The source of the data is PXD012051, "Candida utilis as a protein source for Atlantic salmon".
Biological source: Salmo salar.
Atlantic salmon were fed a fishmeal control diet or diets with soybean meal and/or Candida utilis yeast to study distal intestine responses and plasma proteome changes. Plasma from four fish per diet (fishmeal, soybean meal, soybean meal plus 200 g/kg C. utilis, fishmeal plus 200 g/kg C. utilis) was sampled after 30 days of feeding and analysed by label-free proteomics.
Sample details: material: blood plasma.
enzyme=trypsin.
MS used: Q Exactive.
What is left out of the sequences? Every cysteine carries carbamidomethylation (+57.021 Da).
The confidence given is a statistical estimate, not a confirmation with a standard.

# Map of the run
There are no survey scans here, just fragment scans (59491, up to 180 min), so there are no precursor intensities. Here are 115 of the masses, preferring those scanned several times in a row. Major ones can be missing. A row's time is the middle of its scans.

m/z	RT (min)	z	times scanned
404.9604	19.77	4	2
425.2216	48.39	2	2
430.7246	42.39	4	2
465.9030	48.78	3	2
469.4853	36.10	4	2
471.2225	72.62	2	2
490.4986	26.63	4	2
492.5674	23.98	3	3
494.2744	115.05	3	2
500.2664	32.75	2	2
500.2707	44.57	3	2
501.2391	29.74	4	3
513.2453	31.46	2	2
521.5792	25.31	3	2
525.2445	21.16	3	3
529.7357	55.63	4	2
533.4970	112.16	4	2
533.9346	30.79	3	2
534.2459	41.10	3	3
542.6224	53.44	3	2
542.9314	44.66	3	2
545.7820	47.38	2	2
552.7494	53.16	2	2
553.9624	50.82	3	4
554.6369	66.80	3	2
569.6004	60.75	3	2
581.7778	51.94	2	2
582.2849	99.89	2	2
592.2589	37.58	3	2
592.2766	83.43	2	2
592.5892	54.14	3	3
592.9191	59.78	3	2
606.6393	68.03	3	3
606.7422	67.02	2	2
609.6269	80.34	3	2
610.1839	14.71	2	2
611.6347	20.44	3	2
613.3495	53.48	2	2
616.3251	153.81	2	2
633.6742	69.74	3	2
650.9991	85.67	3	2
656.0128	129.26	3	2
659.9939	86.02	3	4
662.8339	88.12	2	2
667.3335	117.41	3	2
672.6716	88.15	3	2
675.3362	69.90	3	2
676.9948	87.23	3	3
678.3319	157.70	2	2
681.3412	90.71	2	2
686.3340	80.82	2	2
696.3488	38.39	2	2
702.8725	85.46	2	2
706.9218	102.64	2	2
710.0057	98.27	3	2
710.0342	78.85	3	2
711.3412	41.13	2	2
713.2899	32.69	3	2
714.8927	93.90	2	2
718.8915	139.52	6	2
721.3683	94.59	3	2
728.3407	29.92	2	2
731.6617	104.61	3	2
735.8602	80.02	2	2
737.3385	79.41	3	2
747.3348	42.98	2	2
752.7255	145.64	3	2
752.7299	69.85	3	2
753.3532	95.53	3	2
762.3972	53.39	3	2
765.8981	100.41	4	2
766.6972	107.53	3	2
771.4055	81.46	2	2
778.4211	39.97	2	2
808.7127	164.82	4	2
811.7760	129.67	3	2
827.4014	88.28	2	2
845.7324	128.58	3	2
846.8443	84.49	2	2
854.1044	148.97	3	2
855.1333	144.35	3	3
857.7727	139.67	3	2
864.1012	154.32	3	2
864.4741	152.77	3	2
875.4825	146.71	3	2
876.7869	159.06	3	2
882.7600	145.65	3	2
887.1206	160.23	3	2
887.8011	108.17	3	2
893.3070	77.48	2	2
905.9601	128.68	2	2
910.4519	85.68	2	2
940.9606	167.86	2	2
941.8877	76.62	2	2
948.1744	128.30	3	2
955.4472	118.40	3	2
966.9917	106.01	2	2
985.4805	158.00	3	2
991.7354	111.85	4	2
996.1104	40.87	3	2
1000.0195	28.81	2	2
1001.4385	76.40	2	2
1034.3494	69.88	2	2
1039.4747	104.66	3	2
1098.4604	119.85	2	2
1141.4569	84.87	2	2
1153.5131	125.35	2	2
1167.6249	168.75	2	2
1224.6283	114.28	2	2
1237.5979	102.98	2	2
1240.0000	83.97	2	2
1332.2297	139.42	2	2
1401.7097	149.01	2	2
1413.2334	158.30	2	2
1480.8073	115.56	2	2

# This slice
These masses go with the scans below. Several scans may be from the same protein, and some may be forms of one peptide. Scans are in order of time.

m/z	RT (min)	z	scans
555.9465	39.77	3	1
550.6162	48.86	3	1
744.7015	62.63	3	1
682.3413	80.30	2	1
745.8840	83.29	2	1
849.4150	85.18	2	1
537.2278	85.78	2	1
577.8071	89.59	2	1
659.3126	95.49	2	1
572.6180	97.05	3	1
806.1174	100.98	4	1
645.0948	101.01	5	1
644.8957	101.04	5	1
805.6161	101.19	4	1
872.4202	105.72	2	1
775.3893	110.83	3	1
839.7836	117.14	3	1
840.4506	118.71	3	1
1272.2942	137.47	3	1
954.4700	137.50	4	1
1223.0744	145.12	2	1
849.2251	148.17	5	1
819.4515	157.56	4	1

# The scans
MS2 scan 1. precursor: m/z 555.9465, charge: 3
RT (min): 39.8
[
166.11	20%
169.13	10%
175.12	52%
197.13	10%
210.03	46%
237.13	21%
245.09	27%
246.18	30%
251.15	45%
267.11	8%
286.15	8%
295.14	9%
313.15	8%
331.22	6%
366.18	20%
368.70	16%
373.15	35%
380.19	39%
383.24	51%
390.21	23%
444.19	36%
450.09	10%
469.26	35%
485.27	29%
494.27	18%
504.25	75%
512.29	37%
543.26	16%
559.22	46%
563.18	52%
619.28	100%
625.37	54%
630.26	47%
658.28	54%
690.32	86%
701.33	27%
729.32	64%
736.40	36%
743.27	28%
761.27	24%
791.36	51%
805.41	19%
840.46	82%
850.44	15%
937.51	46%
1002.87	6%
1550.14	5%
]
Matched peaks:
246.18 → y2+ +VK
383.24 → y3+ +H
512.29 → y4+ +E
625.37 → y5+ +L
840.46 → y7+ +SQ
937.51 → y8+ +P
469.26 → y8++
197.13 → b2+ +VP
543.26 → b5+ +M[Oxidation]QA
658.28 → b6+ +D
729.32 → b7+ +A
494.27 → y4-H2O+
736.40 → y6-NH3+
368.70 → y6-NH3++
169.13 → a2+
701.33 → a7+
295.14 → int PSQ-H2O
313.15 → int PSQ
366.18 → int EHV
380.19 → int LEH
444.19 → int PM[Oxidation]QA
559.22 → int PM[Oxidation]QAD
630.26 → int PM[Oxidation]QADA
Proposed peptide: VPM[Oxidation]QADAPSQLEHVK [secure]

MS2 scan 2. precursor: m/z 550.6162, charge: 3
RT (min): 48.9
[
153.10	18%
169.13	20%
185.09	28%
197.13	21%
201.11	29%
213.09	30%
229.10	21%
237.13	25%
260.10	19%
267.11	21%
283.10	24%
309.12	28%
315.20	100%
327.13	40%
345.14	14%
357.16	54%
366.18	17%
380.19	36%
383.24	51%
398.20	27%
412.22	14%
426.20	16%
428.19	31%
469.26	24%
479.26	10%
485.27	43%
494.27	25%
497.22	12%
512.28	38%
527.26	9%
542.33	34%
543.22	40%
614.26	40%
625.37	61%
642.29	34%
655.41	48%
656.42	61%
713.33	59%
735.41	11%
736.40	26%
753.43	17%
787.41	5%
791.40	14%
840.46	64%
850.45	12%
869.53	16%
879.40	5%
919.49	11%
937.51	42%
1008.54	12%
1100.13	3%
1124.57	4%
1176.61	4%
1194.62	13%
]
Relative to scan 1, this peptide measures about 15.99 Da lighter. The peaks in common include that scan's b2+, y3+, y4+, y5+, y7+, y8+ and y8++. Shifted by that mass: that scan's b5+ to 527.26, b6+ to 642.29, b7+ to 713.33.
Matched peaks:
383.24 → y3+ +HVK
512.28 → y4+ +E
625.37 → y5+ +L
753.43 → y6+ +Q
840.46 → y7+ +S
937.51 → y8+ +P
469.26 → y8++
1008.54 → y9+ +A
1194.62 → y11+ +AD
197.13 → b2+ +VP
527.26 → b5+ +MQA
642.29 → b6+ +D
713.33 → b7+ +A
494.27 → y4-H2O+
735.41 → y6-H2O+
736.40 → y6-NH3+
412.22 → y7-NH3++
919.49 → y8-H2O+
1176.61 → y11-H2O+
879.40 → b9-H2O+
169.13 → a2+
357.16 → int PMQ
366.18 → int EHV
380.19 → int LEH
428.19 → int PMQA
479.26 → int LEHV
543.22 → int PMQAD
614.26 → int PMQADA
Proposed peptide: VPMQADAPSQLEHVK [secure]

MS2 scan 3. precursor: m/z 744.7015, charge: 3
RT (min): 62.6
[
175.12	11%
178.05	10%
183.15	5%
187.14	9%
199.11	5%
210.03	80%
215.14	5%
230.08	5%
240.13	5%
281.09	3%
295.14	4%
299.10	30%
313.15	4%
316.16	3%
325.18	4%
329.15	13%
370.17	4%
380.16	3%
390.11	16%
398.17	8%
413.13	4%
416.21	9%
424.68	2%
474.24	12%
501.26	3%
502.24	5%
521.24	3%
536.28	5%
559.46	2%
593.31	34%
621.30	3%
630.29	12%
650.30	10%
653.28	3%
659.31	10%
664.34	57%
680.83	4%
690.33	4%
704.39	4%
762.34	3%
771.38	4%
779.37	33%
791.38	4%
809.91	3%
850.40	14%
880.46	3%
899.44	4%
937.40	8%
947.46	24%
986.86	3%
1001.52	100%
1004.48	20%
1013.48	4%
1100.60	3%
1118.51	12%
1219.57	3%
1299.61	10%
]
Matched peaks:
175.12 → y1+ +R
536.28 → y4+ +PYT
593.31 → y5+ +G
664.34 → y6+ +A
779.37 → y7+ +D
850.40 → y8+ +A
947.46 → y9+ +P
474.24 → y9++
1004.48 → y10+ +G
1118.51 → y11+ +N
1219.57 → y12+ +T
215.14 → b2+ +LT
762.34 → y7-NH3+
1299.61 → y13-NH3+
650.30 → y13-NH3++
771.38 → b8-NH3+
899.44 → b10-NH3+
187.14 → a2+
199.11 → int PT
295.14 → int PTN-H2O
313.15 → int PTN
370.17 → int PTNG
Proposed peptide: LTTSNTGLGAPTNGPADAGPYTR [secure]

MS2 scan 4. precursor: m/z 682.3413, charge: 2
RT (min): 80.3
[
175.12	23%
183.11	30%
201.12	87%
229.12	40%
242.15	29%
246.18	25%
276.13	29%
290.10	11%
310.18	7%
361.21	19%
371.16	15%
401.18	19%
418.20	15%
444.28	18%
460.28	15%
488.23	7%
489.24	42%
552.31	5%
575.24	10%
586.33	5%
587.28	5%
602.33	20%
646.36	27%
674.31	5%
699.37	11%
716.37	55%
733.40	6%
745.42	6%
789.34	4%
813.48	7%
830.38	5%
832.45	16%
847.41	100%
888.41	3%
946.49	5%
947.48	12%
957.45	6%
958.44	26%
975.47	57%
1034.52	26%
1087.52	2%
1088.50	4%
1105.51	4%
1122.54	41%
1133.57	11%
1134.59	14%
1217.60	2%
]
Matched peaks:
175.12 → y1+ +R
418.20 → y3+ +NE
489.24 → y4+ +A
602.33 → y5+ +I
716.37 → y6+ +N
847.41 → y7+ +M
975.47 → y8+ +Q
1122.54 → y9+ +F
242.15 → b3+ +AGI
401.18 → y3-NH3+
830.38 → y7-NH3+
957.45 → y8-H2O+
958.44 → y8-NH3+
1105.51 → y9-NH3+
276.13 → int FQ
Proposed peptide: AGIFQMNIANER [secure]
Probable second peptide in the scan: EVVSDSVWVDVK [z=2] - b2+ 229.12, y2+ 246.18, y3+ 361.21, y4+ 460.28, y5+ 646.36, y6+ 745.42, y7+ 832.45, y8+ 947.48, y9+ 1034.52, y10+ 1133.57

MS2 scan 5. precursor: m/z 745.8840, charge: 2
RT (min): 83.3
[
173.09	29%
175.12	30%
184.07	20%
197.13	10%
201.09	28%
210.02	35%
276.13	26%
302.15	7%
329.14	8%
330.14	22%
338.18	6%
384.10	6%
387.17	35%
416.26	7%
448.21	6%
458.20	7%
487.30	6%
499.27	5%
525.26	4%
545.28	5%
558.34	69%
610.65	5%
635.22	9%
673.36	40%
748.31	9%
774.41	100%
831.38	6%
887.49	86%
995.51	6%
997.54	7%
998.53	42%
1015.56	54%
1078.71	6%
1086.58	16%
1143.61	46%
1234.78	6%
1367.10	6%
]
Matched peaks:
175.12 → y1+ +R
416.26 → y4+ +AAV
487.30 → y5+ +A
558.34 → y6+ +A
673.36 → y7+ +D
774.41 → y8+ +T
887.49 → y9+ +L
1015.56 → y10+ +Q
1086.58 → y11+ +A
1143.61 → y12+ +G
201.09 → b2+ +EA
997.54 → y10-H2O+
998.53 → y10-NH3+
499.27 → y10-H2O++
330.14 → b3-H2O+
387.17 → b4-H2O+
458.20 → b5-H2O+
173.09 → a2+
276.13 → int AFG
329.14 → int DAAA
Proposed peptide: EAFGAQLTDAAAAVR [secure]

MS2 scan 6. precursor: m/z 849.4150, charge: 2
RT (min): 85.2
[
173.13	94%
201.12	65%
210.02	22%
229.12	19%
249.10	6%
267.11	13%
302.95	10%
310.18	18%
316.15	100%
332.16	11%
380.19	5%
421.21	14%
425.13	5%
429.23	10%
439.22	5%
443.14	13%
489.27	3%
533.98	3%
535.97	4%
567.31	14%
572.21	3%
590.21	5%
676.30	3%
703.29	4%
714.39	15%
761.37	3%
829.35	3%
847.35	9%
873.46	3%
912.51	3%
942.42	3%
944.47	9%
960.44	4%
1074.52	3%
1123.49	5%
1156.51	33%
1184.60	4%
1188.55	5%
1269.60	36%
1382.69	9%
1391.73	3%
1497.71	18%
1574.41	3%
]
Matched peaks:
310.18 → y2+ +YK
439.22 → y3+ +E
567.31 → y4+ +K
714.39 → y5+ +F
944.47 → y7+ +TE
1156.51 → y9+ +D[Dehydrated]D
1269.60 → y10+ +L
1382.69 → y11+ +L
1497.71 → y12+ +D
201.12 → b2+ +SI
316.15 → b3+ +D
429.23 → b4+ +L
421.21 → y3-H2O+
173.13 → a2+
229.12 → int ID
443.14 → int D[Dehydrated]DTE
Proposed peptide: SIDLLD[Dehydrated]DTEFKEYK [uncertain]; else SIDLLDD[Dehydrated]TEFKEYK [uncertain]
Too few site-determining ions to place the modification firmly.

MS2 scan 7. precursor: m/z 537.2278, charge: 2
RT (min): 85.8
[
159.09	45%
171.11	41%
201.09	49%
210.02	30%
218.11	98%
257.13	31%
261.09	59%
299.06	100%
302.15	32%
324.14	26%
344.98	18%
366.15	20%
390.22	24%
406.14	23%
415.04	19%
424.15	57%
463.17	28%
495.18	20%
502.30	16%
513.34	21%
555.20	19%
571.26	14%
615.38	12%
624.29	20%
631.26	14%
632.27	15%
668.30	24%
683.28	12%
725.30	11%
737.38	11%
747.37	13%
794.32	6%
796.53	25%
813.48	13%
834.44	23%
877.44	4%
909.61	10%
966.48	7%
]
Matched peaks:
218.11 → y2+ +AQ
171.11 → b2+ +VA
302.15 → b3+ +M
725.30 → b6+ +MEY
201.09 → y2-NH3+
495.18 → y4-NH3+
366.15 → int YMA
406.14 → int MEY-H2O
424.15 → int MEY
463.17 → int AMME
555.20 → int MMEY
Proposed peptide: VAMMEYMAQ [secure]

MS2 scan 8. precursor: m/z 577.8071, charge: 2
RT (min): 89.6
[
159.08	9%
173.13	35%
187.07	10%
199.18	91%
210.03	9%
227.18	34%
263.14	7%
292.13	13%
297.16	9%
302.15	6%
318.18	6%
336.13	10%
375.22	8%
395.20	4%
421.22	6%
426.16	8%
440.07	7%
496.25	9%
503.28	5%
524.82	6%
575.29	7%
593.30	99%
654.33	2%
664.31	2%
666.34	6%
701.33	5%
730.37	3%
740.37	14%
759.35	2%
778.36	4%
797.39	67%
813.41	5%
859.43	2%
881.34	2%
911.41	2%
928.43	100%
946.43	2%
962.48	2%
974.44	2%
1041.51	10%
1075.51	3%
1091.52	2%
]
Matched peaks:
395.20 → y3+ +YGR
496.25 → y4+ +T
593.30 → y5+ +P
297.16 → y5++
740.37 → y6+ +F
797.39 → y7+ +G
928.43 → y8+ +M
1041.51 → y9+ +L
227.18 → b2+ +LL
575.29 → y5-H2O+
911.41 → y8-NH3+
962.48 → b9-H2O+
199.18 → a2+
302.15 → int LMG
336.13 → int MGF
Proposed peptide: LLMGFPTYGR [secure]

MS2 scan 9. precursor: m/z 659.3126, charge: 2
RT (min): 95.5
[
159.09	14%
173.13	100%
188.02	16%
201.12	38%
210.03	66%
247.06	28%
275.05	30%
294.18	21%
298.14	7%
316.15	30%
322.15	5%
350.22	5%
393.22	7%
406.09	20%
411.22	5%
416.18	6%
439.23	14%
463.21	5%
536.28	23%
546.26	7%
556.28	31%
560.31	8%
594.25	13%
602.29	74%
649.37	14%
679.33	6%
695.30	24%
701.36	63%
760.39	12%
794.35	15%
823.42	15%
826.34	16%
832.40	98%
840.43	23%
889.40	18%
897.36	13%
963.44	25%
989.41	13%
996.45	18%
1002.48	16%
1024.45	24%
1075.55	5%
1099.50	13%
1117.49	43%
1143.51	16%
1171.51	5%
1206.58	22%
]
Matched peaks:
294.18 → y2+ +FK
889.40 → y7+
1002.48 → y8+ +L
1117.49 → y9+ +D
201.12 → b2+ +SI
316.15 → b3+ +D
679.33 → b6+ +LLD[Cation:Na]
794.35 → b7+ +D
1024.45 → b9+ +TE
1171.51 → b10+ +F
1099.50 → y9-H2O+
298.14 → b3-H2O+
411.22 → b4-H2O+
173.13 → a2+
996.45 → a9+
Proposed peptide: SIDLLDDTEFK with a sodium ion in place of a proton (+21.982 Da); the site is not settled [probable]

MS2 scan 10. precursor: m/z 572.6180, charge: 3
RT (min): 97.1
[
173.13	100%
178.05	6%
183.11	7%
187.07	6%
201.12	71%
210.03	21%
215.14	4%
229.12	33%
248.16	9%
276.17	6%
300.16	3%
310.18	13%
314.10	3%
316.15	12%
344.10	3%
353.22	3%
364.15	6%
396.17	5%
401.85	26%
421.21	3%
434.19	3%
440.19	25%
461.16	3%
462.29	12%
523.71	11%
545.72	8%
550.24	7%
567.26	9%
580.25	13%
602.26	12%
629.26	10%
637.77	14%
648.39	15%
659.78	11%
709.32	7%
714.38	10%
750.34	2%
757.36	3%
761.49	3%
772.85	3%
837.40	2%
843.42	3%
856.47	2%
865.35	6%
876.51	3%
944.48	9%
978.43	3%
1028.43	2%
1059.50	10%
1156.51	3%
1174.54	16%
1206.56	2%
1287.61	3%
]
Against scan 9, this peptide measures about 398.22 Da heavier. The peaks in common include scan 9's b2+ and b3+. Moved by the same mass: that scan's y7+ to 1287.61 (y10+ here).
Matched peaks:
310.18 → y2+ +YK
714.38 → y5+ +FKE
843.42 → y6+ +E
944.48 → y7+ +T
1059.50 → y8+ +D
1174.54 → y9+ +D
1287.61 → y10+ +L
201.12 → b2+ +SI
316.15 → b3+ +D
421.21 → y3-H2O+
1156.51 → y9-H2O+
183.11 → b2-H2O+
173.13 → a2+
229.12 → int ID
276.17 → int FK
Proposed peptide: SIDLLDDTEFKEYK [secure]

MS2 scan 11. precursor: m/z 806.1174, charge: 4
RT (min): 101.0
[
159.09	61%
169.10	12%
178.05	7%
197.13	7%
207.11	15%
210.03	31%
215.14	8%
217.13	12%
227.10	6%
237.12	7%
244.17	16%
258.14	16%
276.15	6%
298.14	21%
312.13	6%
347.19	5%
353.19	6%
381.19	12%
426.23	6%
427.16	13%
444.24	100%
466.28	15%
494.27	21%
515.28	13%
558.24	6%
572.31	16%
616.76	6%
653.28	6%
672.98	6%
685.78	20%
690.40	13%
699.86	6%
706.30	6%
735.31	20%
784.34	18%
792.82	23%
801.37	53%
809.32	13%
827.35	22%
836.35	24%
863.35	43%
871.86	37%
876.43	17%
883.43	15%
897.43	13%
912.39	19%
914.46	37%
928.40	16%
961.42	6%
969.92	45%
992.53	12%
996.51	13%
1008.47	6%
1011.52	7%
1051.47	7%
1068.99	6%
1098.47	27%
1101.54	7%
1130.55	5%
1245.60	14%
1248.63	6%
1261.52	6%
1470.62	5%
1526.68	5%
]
Matched peaks:
276.15 → y2+ +EK
347.19 → y3+ +A
444.24 → y4+ +P
515.28 → y5+ +A
258.14 → y5++
572.31 → y6+ +G
801.37 → y8+ +DN
914.46 → y9+ +L
312.13 → b3+ +SSH
427.16 → b4+ +D
809.32 → b8+
685.78 → b12++
735.31 → b13++ +V
792.82 → b14++ +D
836.35 → b15++ +S
871.86 → b16++ +A
928.40 → b17++ +I
426.23 → y4-H2O+
784.34 → y8-NH3+
897.43 → y9-NH3+
1245.60 → y11-H2O+
863.35 → b16-NH3++
969.92 → b18-H2O++
169.10 → int AP
197.13 → int IT-H2O
215.14 → int IT
298.14 → int PAE
159.09 → immonium W
Proposed peptide: SSHDSGTHYHFNVDSAITYWLDNGAPAEK selected as M+2 [secure]

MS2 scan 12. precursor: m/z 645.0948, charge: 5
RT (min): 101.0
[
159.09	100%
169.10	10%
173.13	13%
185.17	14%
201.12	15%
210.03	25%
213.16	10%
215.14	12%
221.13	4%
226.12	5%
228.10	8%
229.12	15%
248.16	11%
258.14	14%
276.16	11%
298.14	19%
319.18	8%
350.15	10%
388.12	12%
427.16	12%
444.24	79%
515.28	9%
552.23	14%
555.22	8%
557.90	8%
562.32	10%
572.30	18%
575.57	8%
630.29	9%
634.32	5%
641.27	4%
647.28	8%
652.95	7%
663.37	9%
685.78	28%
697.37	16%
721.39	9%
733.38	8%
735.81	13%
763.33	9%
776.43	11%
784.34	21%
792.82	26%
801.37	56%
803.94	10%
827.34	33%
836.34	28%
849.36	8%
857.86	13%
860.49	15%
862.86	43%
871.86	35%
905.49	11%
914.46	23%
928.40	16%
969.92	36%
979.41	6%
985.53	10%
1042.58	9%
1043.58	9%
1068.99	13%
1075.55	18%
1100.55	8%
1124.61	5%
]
Matched peaks:
276.16 → y2+ +EK
444.24 → y4+ +PA
515.28 → y5+ +A
258.14 → y5++
572.30 → y6+ +G
801.37 → y8+ +DN
914.46 → y9+ +L
1100.55 → y10+ +W
427.16 → b4+
555.22 → b10++
685.78 → b12++ +FN
792.82 → b14++ +VD
836.34 → b15++ +S
557.90 → b15+++
871.86 → b16++ +A
928.40 → b17++ +I
652.95 → b18+++ +T
784.34 → y8-NH3+
827.34 → b15-H2O++
862.86 → b16-H2O++
969.92 → b18-H2O++
169.10 → int AP
201.12 → int LD-CO
215.14 → int IT
226.12 → int GAP
229.12 → int LD
298.14 → int PAE
350.15 → int YW
159.09 → immonium W
Proposed peptide: SSHDSGTHYHFNVDSAITYWLDNGAPAEK selected as M+2 [secure]

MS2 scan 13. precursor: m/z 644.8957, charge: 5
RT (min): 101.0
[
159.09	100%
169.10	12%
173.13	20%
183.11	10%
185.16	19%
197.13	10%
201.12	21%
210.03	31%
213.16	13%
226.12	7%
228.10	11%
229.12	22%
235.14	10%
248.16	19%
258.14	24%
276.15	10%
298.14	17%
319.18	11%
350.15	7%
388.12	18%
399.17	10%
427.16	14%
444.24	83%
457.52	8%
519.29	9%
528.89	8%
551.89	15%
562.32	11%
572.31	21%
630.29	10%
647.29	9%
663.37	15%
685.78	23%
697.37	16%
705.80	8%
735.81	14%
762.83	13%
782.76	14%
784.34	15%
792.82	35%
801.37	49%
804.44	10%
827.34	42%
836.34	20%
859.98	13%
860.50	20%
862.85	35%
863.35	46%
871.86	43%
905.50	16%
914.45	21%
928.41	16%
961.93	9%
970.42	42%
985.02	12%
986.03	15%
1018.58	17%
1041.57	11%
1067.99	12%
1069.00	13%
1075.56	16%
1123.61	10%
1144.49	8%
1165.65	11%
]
Matched peaks:
276.15 → y2+ +EK
444.24 → y4+ +PA
258.14 → y5++ +A
572.31 → y6+ +G
801.37 → y8+ +DN
914.45 → y9+ +L
427.16 → b4+
685.78 → b12++
457.52 → b12+++
792.82 → b14++ +VD
528.89 → b14+++
836.34 → b15++ +S
871.86 → b16++ +A
928.41 → b17++ +I
784.34 → y8-NH3+
827.34 → b15-H2O++
862.85 → b16-H2O++
863.35 → b16-NH3++
970.42 → b18-NH3++
1144.49 → b20-H2O++
169.10 → int AP
201.12 → int LD-CO
226.12 → int GAP
229.12 → int LD
298.14 → int PAE
350.15 → int YW
159.09 → immonium W
Proposed peptide: SSHDSGTHYHFNVDSAITYWLDNGAPAEK selected as M+1 [probable]

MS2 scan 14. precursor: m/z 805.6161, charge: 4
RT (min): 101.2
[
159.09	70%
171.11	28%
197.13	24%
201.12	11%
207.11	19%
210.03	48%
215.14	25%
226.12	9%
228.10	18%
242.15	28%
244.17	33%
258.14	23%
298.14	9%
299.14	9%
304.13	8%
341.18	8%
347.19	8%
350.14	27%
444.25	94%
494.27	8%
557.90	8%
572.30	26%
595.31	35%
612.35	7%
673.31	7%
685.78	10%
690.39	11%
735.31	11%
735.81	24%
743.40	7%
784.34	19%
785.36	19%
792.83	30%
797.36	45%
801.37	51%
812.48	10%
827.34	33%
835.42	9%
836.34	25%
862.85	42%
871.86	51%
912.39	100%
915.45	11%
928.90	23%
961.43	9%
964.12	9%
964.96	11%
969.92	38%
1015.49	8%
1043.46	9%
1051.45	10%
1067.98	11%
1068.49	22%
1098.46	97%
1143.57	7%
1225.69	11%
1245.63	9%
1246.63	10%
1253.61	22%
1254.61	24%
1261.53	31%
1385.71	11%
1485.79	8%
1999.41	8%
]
Matched peaks:
347.19 → y3+ +AEK
444.25 → y4+ +P
258.14 → y5++ +A
572.30 → y6+ +G
801.37 → y8+ +DN
685.78 → b12++
735.31 → b13++ +V
792.83 → b14++ +D
836.34 → b15++ +S
557.90 → b15+++
871.86 → b16++ +A
784.34 → y8-NH3+
827.34 → b15-H2O++
862.85 → b16-H2O++
969.92 → b18-H2O++
1051.45 → b19-H2O++
226.12 → int GAP
298.14 → int PAE
159.09 → immonium W
Proposed peptide: SSHDSGTHYHFNVDSAITYWLDNGAPAEK [probable]

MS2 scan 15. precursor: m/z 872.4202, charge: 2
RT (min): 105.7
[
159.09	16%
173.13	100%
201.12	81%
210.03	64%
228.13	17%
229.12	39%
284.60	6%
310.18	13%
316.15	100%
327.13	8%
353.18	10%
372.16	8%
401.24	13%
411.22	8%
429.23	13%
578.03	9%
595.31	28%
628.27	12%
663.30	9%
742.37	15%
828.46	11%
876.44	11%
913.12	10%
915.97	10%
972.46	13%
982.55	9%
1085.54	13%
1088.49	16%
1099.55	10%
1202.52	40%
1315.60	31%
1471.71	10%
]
Against scan 10, this peptide measures about 27.99 Da heavier. Recurring here: scan 10's b2+, b3+ and y2+. Moved by the same mass: scan 10's y5+ to 742.37, y7+ to 972.46, y9+ to 1202.52, y10+ to 1315.60.
Matched peaks:
310.18 → y2+ +YK
595.31 → y4+ +K[Formyl]E
742.37 → y5+ +F
972.46 → y7+ +TE
1202.52 → y9+ +DD
1315.60 → y10+ +L
201.12 → b2+ +SI
316.15 → b3+ +D
429.23 → b4+ +L
411.22 → b4-H2O+
173.13 → a2+
401.24 → a4+
229.12 → int ID
Proposed peptide: SIDLLDDTEFK[Formyl]EYK [probable]

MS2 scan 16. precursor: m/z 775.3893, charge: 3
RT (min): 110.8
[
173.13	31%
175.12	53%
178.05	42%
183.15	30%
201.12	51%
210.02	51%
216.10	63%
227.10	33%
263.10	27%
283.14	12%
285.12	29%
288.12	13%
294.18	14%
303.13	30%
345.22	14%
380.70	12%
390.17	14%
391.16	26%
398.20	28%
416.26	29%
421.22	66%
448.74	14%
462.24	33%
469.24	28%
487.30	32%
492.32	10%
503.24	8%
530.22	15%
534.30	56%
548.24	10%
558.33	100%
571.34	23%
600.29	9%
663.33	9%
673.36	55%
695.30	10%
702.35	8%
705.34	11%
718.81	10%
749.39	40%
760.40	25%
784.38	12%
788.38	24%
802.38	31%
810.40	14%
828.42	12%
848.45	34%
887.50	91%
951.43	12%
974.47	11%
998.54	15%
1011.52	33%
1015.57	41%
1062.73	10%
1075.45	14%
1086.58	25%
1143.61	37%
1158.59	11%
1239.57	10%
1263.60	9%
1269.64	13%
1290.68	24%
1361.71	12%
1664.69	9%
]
Against scan 5, the neutral mass is about 833.39 Da heavier. Recurring here: scan 5's y1+, y4+, y5+, y6+, y7+, y9+, y11+ and y12+.
Matched peaks:
175.12 → y1+ +R
345.22 → y3+ +AV
416.26 → y4+ +A
487.30 → y5+ +A
558.33 → y6+ +A
673.36 → y7+ +D
887.50 → y9+ +LT
1086.58 → y11+ +AQ
1143.61 → y12+ +G
1290.68 → y13+ +F
1361.71 → y14+ +A
1011.52 → y20++
216.10 → b2+ +SQ
303.13 → b3+ +S
285.12 → b3-H2O+
398.20 → b4-H2O+
469.24 → b5-H2O+
173.13 → int SL-CO
201.12 → int SL
288.12 → int SEA
548.24 → int PYSEA
Proposed peptide: SQSLAPYSEAFGAQLTDAAAAVR [secure]

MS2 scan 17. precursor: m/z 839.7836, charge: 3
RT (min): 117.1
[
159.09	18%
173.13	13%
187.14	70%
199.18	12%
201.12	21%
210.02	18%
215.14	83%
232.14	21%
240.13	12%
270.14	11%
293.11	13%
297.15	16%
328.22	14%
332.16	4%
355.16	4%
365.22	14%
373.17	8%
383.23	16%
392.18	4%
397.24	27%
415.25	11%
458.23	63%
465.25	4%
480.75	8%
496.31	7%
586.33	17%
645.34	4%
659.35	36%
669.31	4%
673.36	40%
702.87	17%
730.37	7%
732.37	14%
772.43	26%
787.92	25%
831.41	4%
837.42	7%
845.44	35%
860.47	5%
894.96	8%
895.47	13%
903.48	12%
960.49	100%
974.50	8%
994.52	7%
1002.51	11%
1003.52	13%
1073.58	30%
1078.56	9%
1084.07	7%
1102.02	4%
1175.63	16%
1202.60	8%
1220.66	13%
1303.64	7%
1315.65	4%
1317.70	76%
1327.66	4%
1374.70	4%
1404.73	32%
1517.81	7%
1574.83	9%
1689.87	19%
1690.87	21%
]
Matched peaks:
232.14 → y2+ +GR
458.23 → y4+ +PE
586.33 → y5+ +K
673.36 → y6+ +S
772.43 → y7+ +V
903.48 → y8+ +M
960.49 → y9+ +G
480.75 → y9++
1073.58 → y10+ +I
1317.70 → y12+ +PF
659.35 → y12++
1404.73 → y13+ +S
702.87 → y13++
1517.81 → y14+ +L
1574.83 → y15+ +G
787.92 → y15++
1689.87 → y16+ +N[Deamidated]
845.44 → y16++
894.96 → y17++ +V
1002.51 → y20++ +GGT
215.14 → b2+ +TL
328.22 → b3+ +L
415.25 → b4+ +S
397.24 → b4-H2O+
496.31 → b5-H2O+
187.14 → a2+
173.13 → int LS-CO
201.12 → int LS
332.16 → int SPF
373.17 → int GTVN[Deamidated]
645.34 → int PFIGMV
895.47 → y17++ isotope
1690.87 → y16+ isotope
Proposed peptide: TLLSVGGTVN[Deamidated]GLSPFIGMVSKPEGR [secure]

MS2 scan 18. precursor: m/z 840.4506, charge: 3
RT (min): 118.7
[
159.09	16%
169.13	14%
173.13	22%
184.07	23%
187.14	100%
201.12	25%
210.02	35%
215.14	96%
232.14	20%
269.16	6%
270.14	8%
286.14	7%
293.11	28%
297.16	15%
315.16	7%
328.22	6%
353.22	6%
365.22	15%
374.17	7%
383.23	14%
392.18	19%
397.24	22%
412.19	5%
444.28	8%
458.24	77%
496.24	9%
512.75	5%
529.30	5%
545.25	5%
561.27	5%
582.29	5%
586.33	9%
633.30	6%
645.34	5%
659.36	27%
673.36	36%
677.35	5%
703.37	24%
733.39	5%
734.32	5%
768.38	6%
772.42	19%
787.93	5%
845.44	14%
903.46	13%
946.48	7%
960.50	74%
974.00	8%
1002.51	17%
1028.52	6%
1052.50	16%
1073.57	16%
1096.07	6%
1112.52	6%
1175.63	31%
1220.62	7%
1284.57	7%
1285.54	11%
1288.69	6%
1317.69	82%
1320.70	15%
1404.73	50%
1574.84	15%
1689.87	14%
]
Matched peaks:
232.14 → y2+ +GR
458.24 → y4+ +PE
586.33 → y5+ +K
673.36 → y6+ +S
772.42 → y7+ +V
903.46 → y8+ +M
960.50 → y9+ +G
1073.57 → y10+ +I
1317.69 → y12+ +PF
659.36 → y12++
1404.73 → y13+ +S
1574.84 → y15+ +GL
787.93 → y15++
1689.87 → y16+ +N[Deamidated]
845.44 → y16++
974.00 → y19++ +GTV
1002.51 → y20++ +G
215.14 → b2+ +TL
328.22 → b3+ +L
397.24 → b4-H2O+
187.14 → a2+
173.13 → int LS-CO
201.12 → int LS
286.14 → int N[Deamidated]GL
315.16 → int VGGT
645.34 → int PFIGMV
Proposed peptide: TLLSVGGTVN[Deamidated]GLSPFIGMVSKPEGR selected as M+2 [probable]

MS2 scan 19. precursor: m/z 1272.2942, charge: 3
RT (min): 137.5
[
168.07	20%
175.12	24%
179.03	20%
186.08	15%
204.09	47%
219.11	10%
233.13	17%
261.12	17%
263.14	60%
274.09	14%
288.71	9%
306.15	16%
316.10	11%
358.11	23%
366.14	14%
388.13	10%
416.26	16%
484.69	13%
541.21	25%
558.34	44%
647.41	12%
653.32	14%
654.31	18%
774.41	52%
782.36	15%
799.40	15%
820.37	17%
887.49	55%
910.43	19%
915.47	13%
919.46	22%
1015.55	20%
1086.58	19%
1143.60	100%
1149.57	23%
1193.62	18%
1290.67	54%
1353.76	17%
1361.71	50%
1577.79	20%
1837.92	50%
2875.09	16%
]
Against scan 16, the neutral mass is about 1490.71 Da heavier. Shared peaks include that scan's y1+, y4+, y6+, y9+, y11+, y12+, y13+ and y14+.
Matched peaks:
175.12 → y1+ +R
416.26 → y4+ +AAV
558.34 → y6+ +AA
774.41 → y8+ +TD
887.49 → y9+ +L
1015.55 → y10+ +Q
1086.58 → y11+ +A
1143.60 → y12+ +G
1290.67 → y13+ +F
1361.71 → y14+ +A
1577.79 → y16+ +SE
1837.92 → y18+ +PY
919.46 → y18++
799.40 → b7+
541.21 → b5-NH3+
653.32 → b6-H2O+
654.31 → b6-NH3+
782.36 → b7-NH3+
910.43 → b8-NH3+
219.11 → int AF
233.13 → int PY-CO
261.12 → int PY
Proposed peptide: QSLDNLQQYAQTTSQSLAPYSEAFGAQLTDAAAAVR [probable]

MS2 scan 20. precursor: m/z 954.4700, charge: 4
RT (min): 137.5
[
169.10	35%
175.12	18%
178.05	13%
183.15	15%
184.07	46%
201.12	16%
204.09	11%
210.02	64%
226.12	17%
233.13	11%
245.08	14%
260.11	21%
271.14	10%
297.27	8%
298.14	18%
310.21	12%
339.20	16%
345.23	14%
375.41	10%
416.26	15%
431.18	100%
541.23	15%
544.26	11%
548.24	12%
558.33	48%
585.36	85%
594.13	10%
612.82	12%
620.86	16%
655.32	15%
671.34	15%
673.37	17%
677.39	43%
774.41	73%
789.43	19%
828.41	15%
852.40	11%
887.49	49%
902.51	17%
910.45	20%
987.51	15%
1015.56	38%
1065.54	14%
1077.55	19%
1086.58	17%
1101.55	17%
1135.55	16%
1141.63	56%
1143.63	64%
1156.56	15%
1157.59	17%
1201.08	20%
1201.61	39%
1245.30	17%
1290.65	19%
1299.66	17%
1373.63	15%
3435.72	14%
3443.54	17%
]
The same neutral mass as scan 19, in a different charge state and at about the same time. Recurring here: that scan's y1+, y4+, y6+, y8+, y9+, y10+ and y11+.
Matched peaks:
175.12 → y1+ +R
345.23 → y3+ +AV
416.26 → y4+ +A
558.33 → y6+ +AA
673.37 → y7+ +D
774.41 → y8+ +T
887.49 → y9+ +L
1015.56 → y10+ +Q
1086.58 → y11+ +A
1143.63 → y12+ +G
671.34 → b6+
910.45 → y18-H2O++
541.23 → b5-NH3+
1373.63 → b12-NH3+
548.24 → int PYSEA
Proposed peptide: QSLDNLQQYAQTTSQSLAPYSEAFGAQLTDAAAAVR [probable]

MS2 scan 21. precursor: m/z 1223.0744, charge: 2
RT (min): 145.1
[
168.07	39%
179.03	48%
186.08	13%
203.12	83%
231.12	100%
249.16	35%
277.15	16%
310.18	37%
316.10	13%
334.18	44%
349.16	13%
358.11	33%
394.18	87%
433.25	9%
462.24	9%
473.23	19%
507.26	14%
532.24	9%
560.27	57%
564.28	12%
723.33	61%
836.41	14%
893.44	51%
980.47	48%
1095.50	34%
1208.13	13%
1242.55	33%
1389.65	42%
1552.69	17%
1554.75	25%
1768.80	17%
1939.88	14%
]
Matched peaks:
310.18 → y2+ +YK
473.23 → y3+ +Y
560.27 → y4+ +S
723.33 → y5+ +Y
836.41 → y6+ +L
980.47 → y8+ +SG
1095.50 → y9+ +D
1242.55 → y10+ +F
1389.65 → y11+ +F
1768.80 → y14+ +SEY
231.12 → b2+ +MV
394.18 → b3+ +Y
507.26 → b4+ +L
564.28 → b5+ +G
893.44 → b8+ +LSE
1552.69 → b13+
203.12 → a2+
249.16 → int YL-CO
277.15 → int YL
334.18 → int YLG
Proposed peptide: MVYLGLSEYFFDSGLYSYYK [secure]

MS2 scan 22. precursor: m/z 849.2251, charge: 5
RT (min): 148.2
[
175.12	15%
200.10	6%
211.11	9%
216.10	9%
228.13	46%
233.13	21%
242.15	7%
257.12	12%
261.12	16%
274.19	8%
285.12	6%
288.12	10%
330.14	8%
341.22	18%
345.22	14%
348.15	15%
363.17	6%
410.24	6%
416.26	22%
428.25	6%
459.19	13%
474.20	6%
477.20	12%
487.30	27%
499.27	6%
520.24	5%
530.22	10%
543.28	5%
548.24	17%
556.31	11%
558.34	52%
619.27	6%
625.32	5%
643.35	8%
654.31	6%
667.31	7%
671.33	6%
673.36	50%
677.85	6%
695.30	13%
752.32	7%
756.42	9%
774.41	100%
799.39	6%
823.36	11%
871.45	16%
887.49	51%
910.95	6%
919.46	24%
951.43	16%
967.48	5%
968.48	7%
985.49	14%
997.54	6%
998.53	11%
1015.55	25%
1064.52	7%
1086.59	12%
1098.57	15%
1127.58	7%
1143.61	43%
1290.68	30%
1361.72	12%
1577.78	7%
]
Relative to scan 19, the neutral mass is about 427.23 Da heavier. Recurring here: scan 19's y9+, y10+, y11+, y12+, y13+, y14+, y16+ and y18++.
Matched peaks:
175.12 → y1+ +R
274.19 → y2+ +V
345.22 → y3+ +A
416.26 → y4+ +A
487.30 → y5+ +A
558.34 → y6+ +A
673.36 → y7+ +D
774.41 → y8+ +T
887.49 → y9+ +L
1015.55 → y10+ +Q
1086.59 → y11+ +A
1143.61 → y12+ +G
1290.68 → y13+ +F
1361.72 → y14+ +A
1577.78 → y16+ +SE
919.46 → y18++ +PY
228.13 → b2+ +VQ
341.22 → b3+ +L
428.25 → b4+ +S
556.31 → b5+ +Q
643.35 → b6+ +S
756.42 → b7+ +L
871.45 → b8+ +D
985.49 → b9+ +N
1098.57 → b10+ +L
997.54 → y10-H2O+
998.53 → y10-NH3+
499.27 → y10-H2O++
910.95 → y18-NH3++
211.11 → b2-NH3+
410.24 → b4-H2O+
967.48 → b9-H2O+
200.10 → int AQ
216.10 → int SQ
233.13 → int PY-CO
242.15 → int QL
257.12 → int QQ
261.12 → int PY
288.12 → int SEA
330.14 → int PYS-H2O
348.15 → int PYS
363.17 → int QYA
477.20 → int PYSE
548.24 → int PYSEA
695.30 → int PYSEAF
Proposed peptide: VQLSQSLDNLQQYAQTTSQSLAPYSEAFGAQLTDAAAAVR [secure]

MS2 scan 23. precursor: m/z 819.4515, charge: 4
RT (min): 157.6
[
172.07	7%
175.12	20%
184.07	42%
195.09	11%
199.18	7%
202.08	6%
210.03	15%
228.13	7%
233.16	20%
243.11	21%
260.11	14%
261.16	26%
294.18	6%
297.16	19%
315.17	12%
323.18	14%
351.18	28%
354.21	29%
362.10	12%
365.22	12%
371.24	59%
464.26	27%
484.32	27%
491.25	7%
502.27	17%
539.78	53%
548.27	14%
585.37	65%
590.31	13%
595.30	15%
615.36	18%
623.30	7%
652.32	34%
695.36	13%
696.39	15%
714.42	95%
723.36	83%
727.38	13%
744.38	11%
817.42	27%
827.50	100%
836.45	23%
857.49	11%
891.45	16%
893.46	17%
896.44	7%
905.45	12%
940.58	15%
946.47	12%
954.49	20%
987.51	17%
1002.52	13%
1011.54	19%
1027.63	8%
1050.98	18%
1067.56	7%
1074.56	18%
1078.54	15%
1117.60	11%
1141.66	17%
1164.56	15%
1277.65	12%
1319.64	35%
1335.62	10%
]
Matched peaks:
175.12 → y1+ +R
371.24 → y3+ +PV
484.32 → y4+ +I
585.37 → y5+ +T
714.42 → y6+ +E
827.50 → y7+ +L
940.58 → y8+ +L
1027.63 → y9+ +S
1141.66 → y10+ +N
261.16 → b2+ +FL
857.49 → b7+
954.49 → b17++
1067.56 → b19++ +LI
354.21 → y3-NH3+
696.39 → y6-H2O+
727.38 → b6-NH3+
896.44 → b16-NH3++
1002.52 → b18-NH3++
233.16 → a2+
184.07 → int NS-H2O
202.08 → int NS
228.13 → int LN
243.11 → int NQ
297.16 → int INS-H2O
315.17 → int INS
Proposed peptide: FLLNQQICPAMNHAGLVLINSLLETIPVR [probable]

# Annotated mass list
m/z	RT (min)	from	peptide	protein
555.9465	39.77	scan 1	VPM[Oxidation]QADAPSQLEHVK	APOA1
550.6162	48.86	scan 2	VPMQADAPSQLEHVK	APOA1
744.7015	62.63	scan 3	LTTSNTGLGAPTNGPADAGPYTR	chia.1
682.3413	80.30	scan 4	AGIFQMNIANER	Phospholipid transfer protein-like (A0A1S3P7R9)
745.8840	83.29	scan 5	EAFGAQLTDAAAAVR	APOA1
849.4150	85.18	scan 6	SIDLLD[Dehydrated]DTEFKEYK (site uncertain)	APOA1
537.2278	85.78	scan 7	VAMMEYMAQ	APOA1
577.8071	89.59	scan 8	LLMGFPTYGR	chia.1
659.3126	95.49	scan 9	SIDLLDDTEFK with a sodium ion in place of a proton (+21.982 Da) (unlocalised)	APOA1
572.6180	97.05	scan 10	SIDLLDDTEFKEYK	APOA1
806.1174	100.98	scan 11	SSHDSGTHYHFNVDSAITYWLDNGAPAEK selected as M+2	chia.1
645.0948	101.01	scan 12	SSHDSGTHYHFNVDSAITYWLDNGAPAEK selected as M+2	chia.1
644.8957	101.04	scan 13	SSHDSGTHYHFNVDSAITYWLDNGAPAEK selected as M+1	chia.1
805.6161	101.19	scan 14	SSHDSGTHYHFNVDSAITYWLDNGAPAEK	chia.1
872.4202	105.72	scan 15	SIDLLDDTEFK[Formyl]EYK	APOA1
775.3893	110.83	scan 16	SQSLAPYSEAFGAQLTDAAAAVR	APOA1
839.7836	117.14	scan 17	TLLSVGGTVN[Deamidated]GLSPFIGMVSKPEGR	chia.1
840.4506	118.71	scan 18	TLLSVGGTVN[Deamidated]GLSPFIGMVSKPEGR selected as M+2	chia.1
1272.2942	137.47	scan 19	QSLDNLQQYAQTTSQSLAPYSEAFGAQLTDAAAAVR	APOA1
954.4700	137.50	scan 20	QSLDNLQQYAQTTSQSLAPYSEAFGAQLTDAAAAVR	APOA1
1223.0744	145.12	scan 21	MVYLGLSEYFFDSGLYSYYK	Phospholipid transfer protein-like (A0A1S3P7R9)
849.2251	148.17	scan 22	VQLSQSLDNLQQYAQTTSQSLAPYSEAFGAQLTDAAAAVR	APOA1
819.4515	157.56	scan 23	FLLNQQICPAMNHAGLVLINSLLETIPVR	Phospholipid transfer protein-like (A0A1S3P7R9)

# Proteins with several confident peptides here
- Scans 1, 2, 5, 6, 7, 9, 10, 15, 16, 19, 20 and 22: 8 peptides of Apolipoprotein A-I (APOA1, B5XBH3). These scans cover residues 19-42 and 50-103 of its 262 residues.
- Scans 3, 8, 11, 12, 13, 14, 17 and 18: 4 peptides of chitinase (chia.1, A0A1S3P6P2). These scans cover residues 93-117, 232-270 and 274-296 of its 455 residues.
- Scans 4, 21 and 23: 3 peptides of Phospholipid transfer protein-like (LOC106583677, A0A1S3P7R9). These scans cover residues 180-208 and 265-296 of its 486 residues.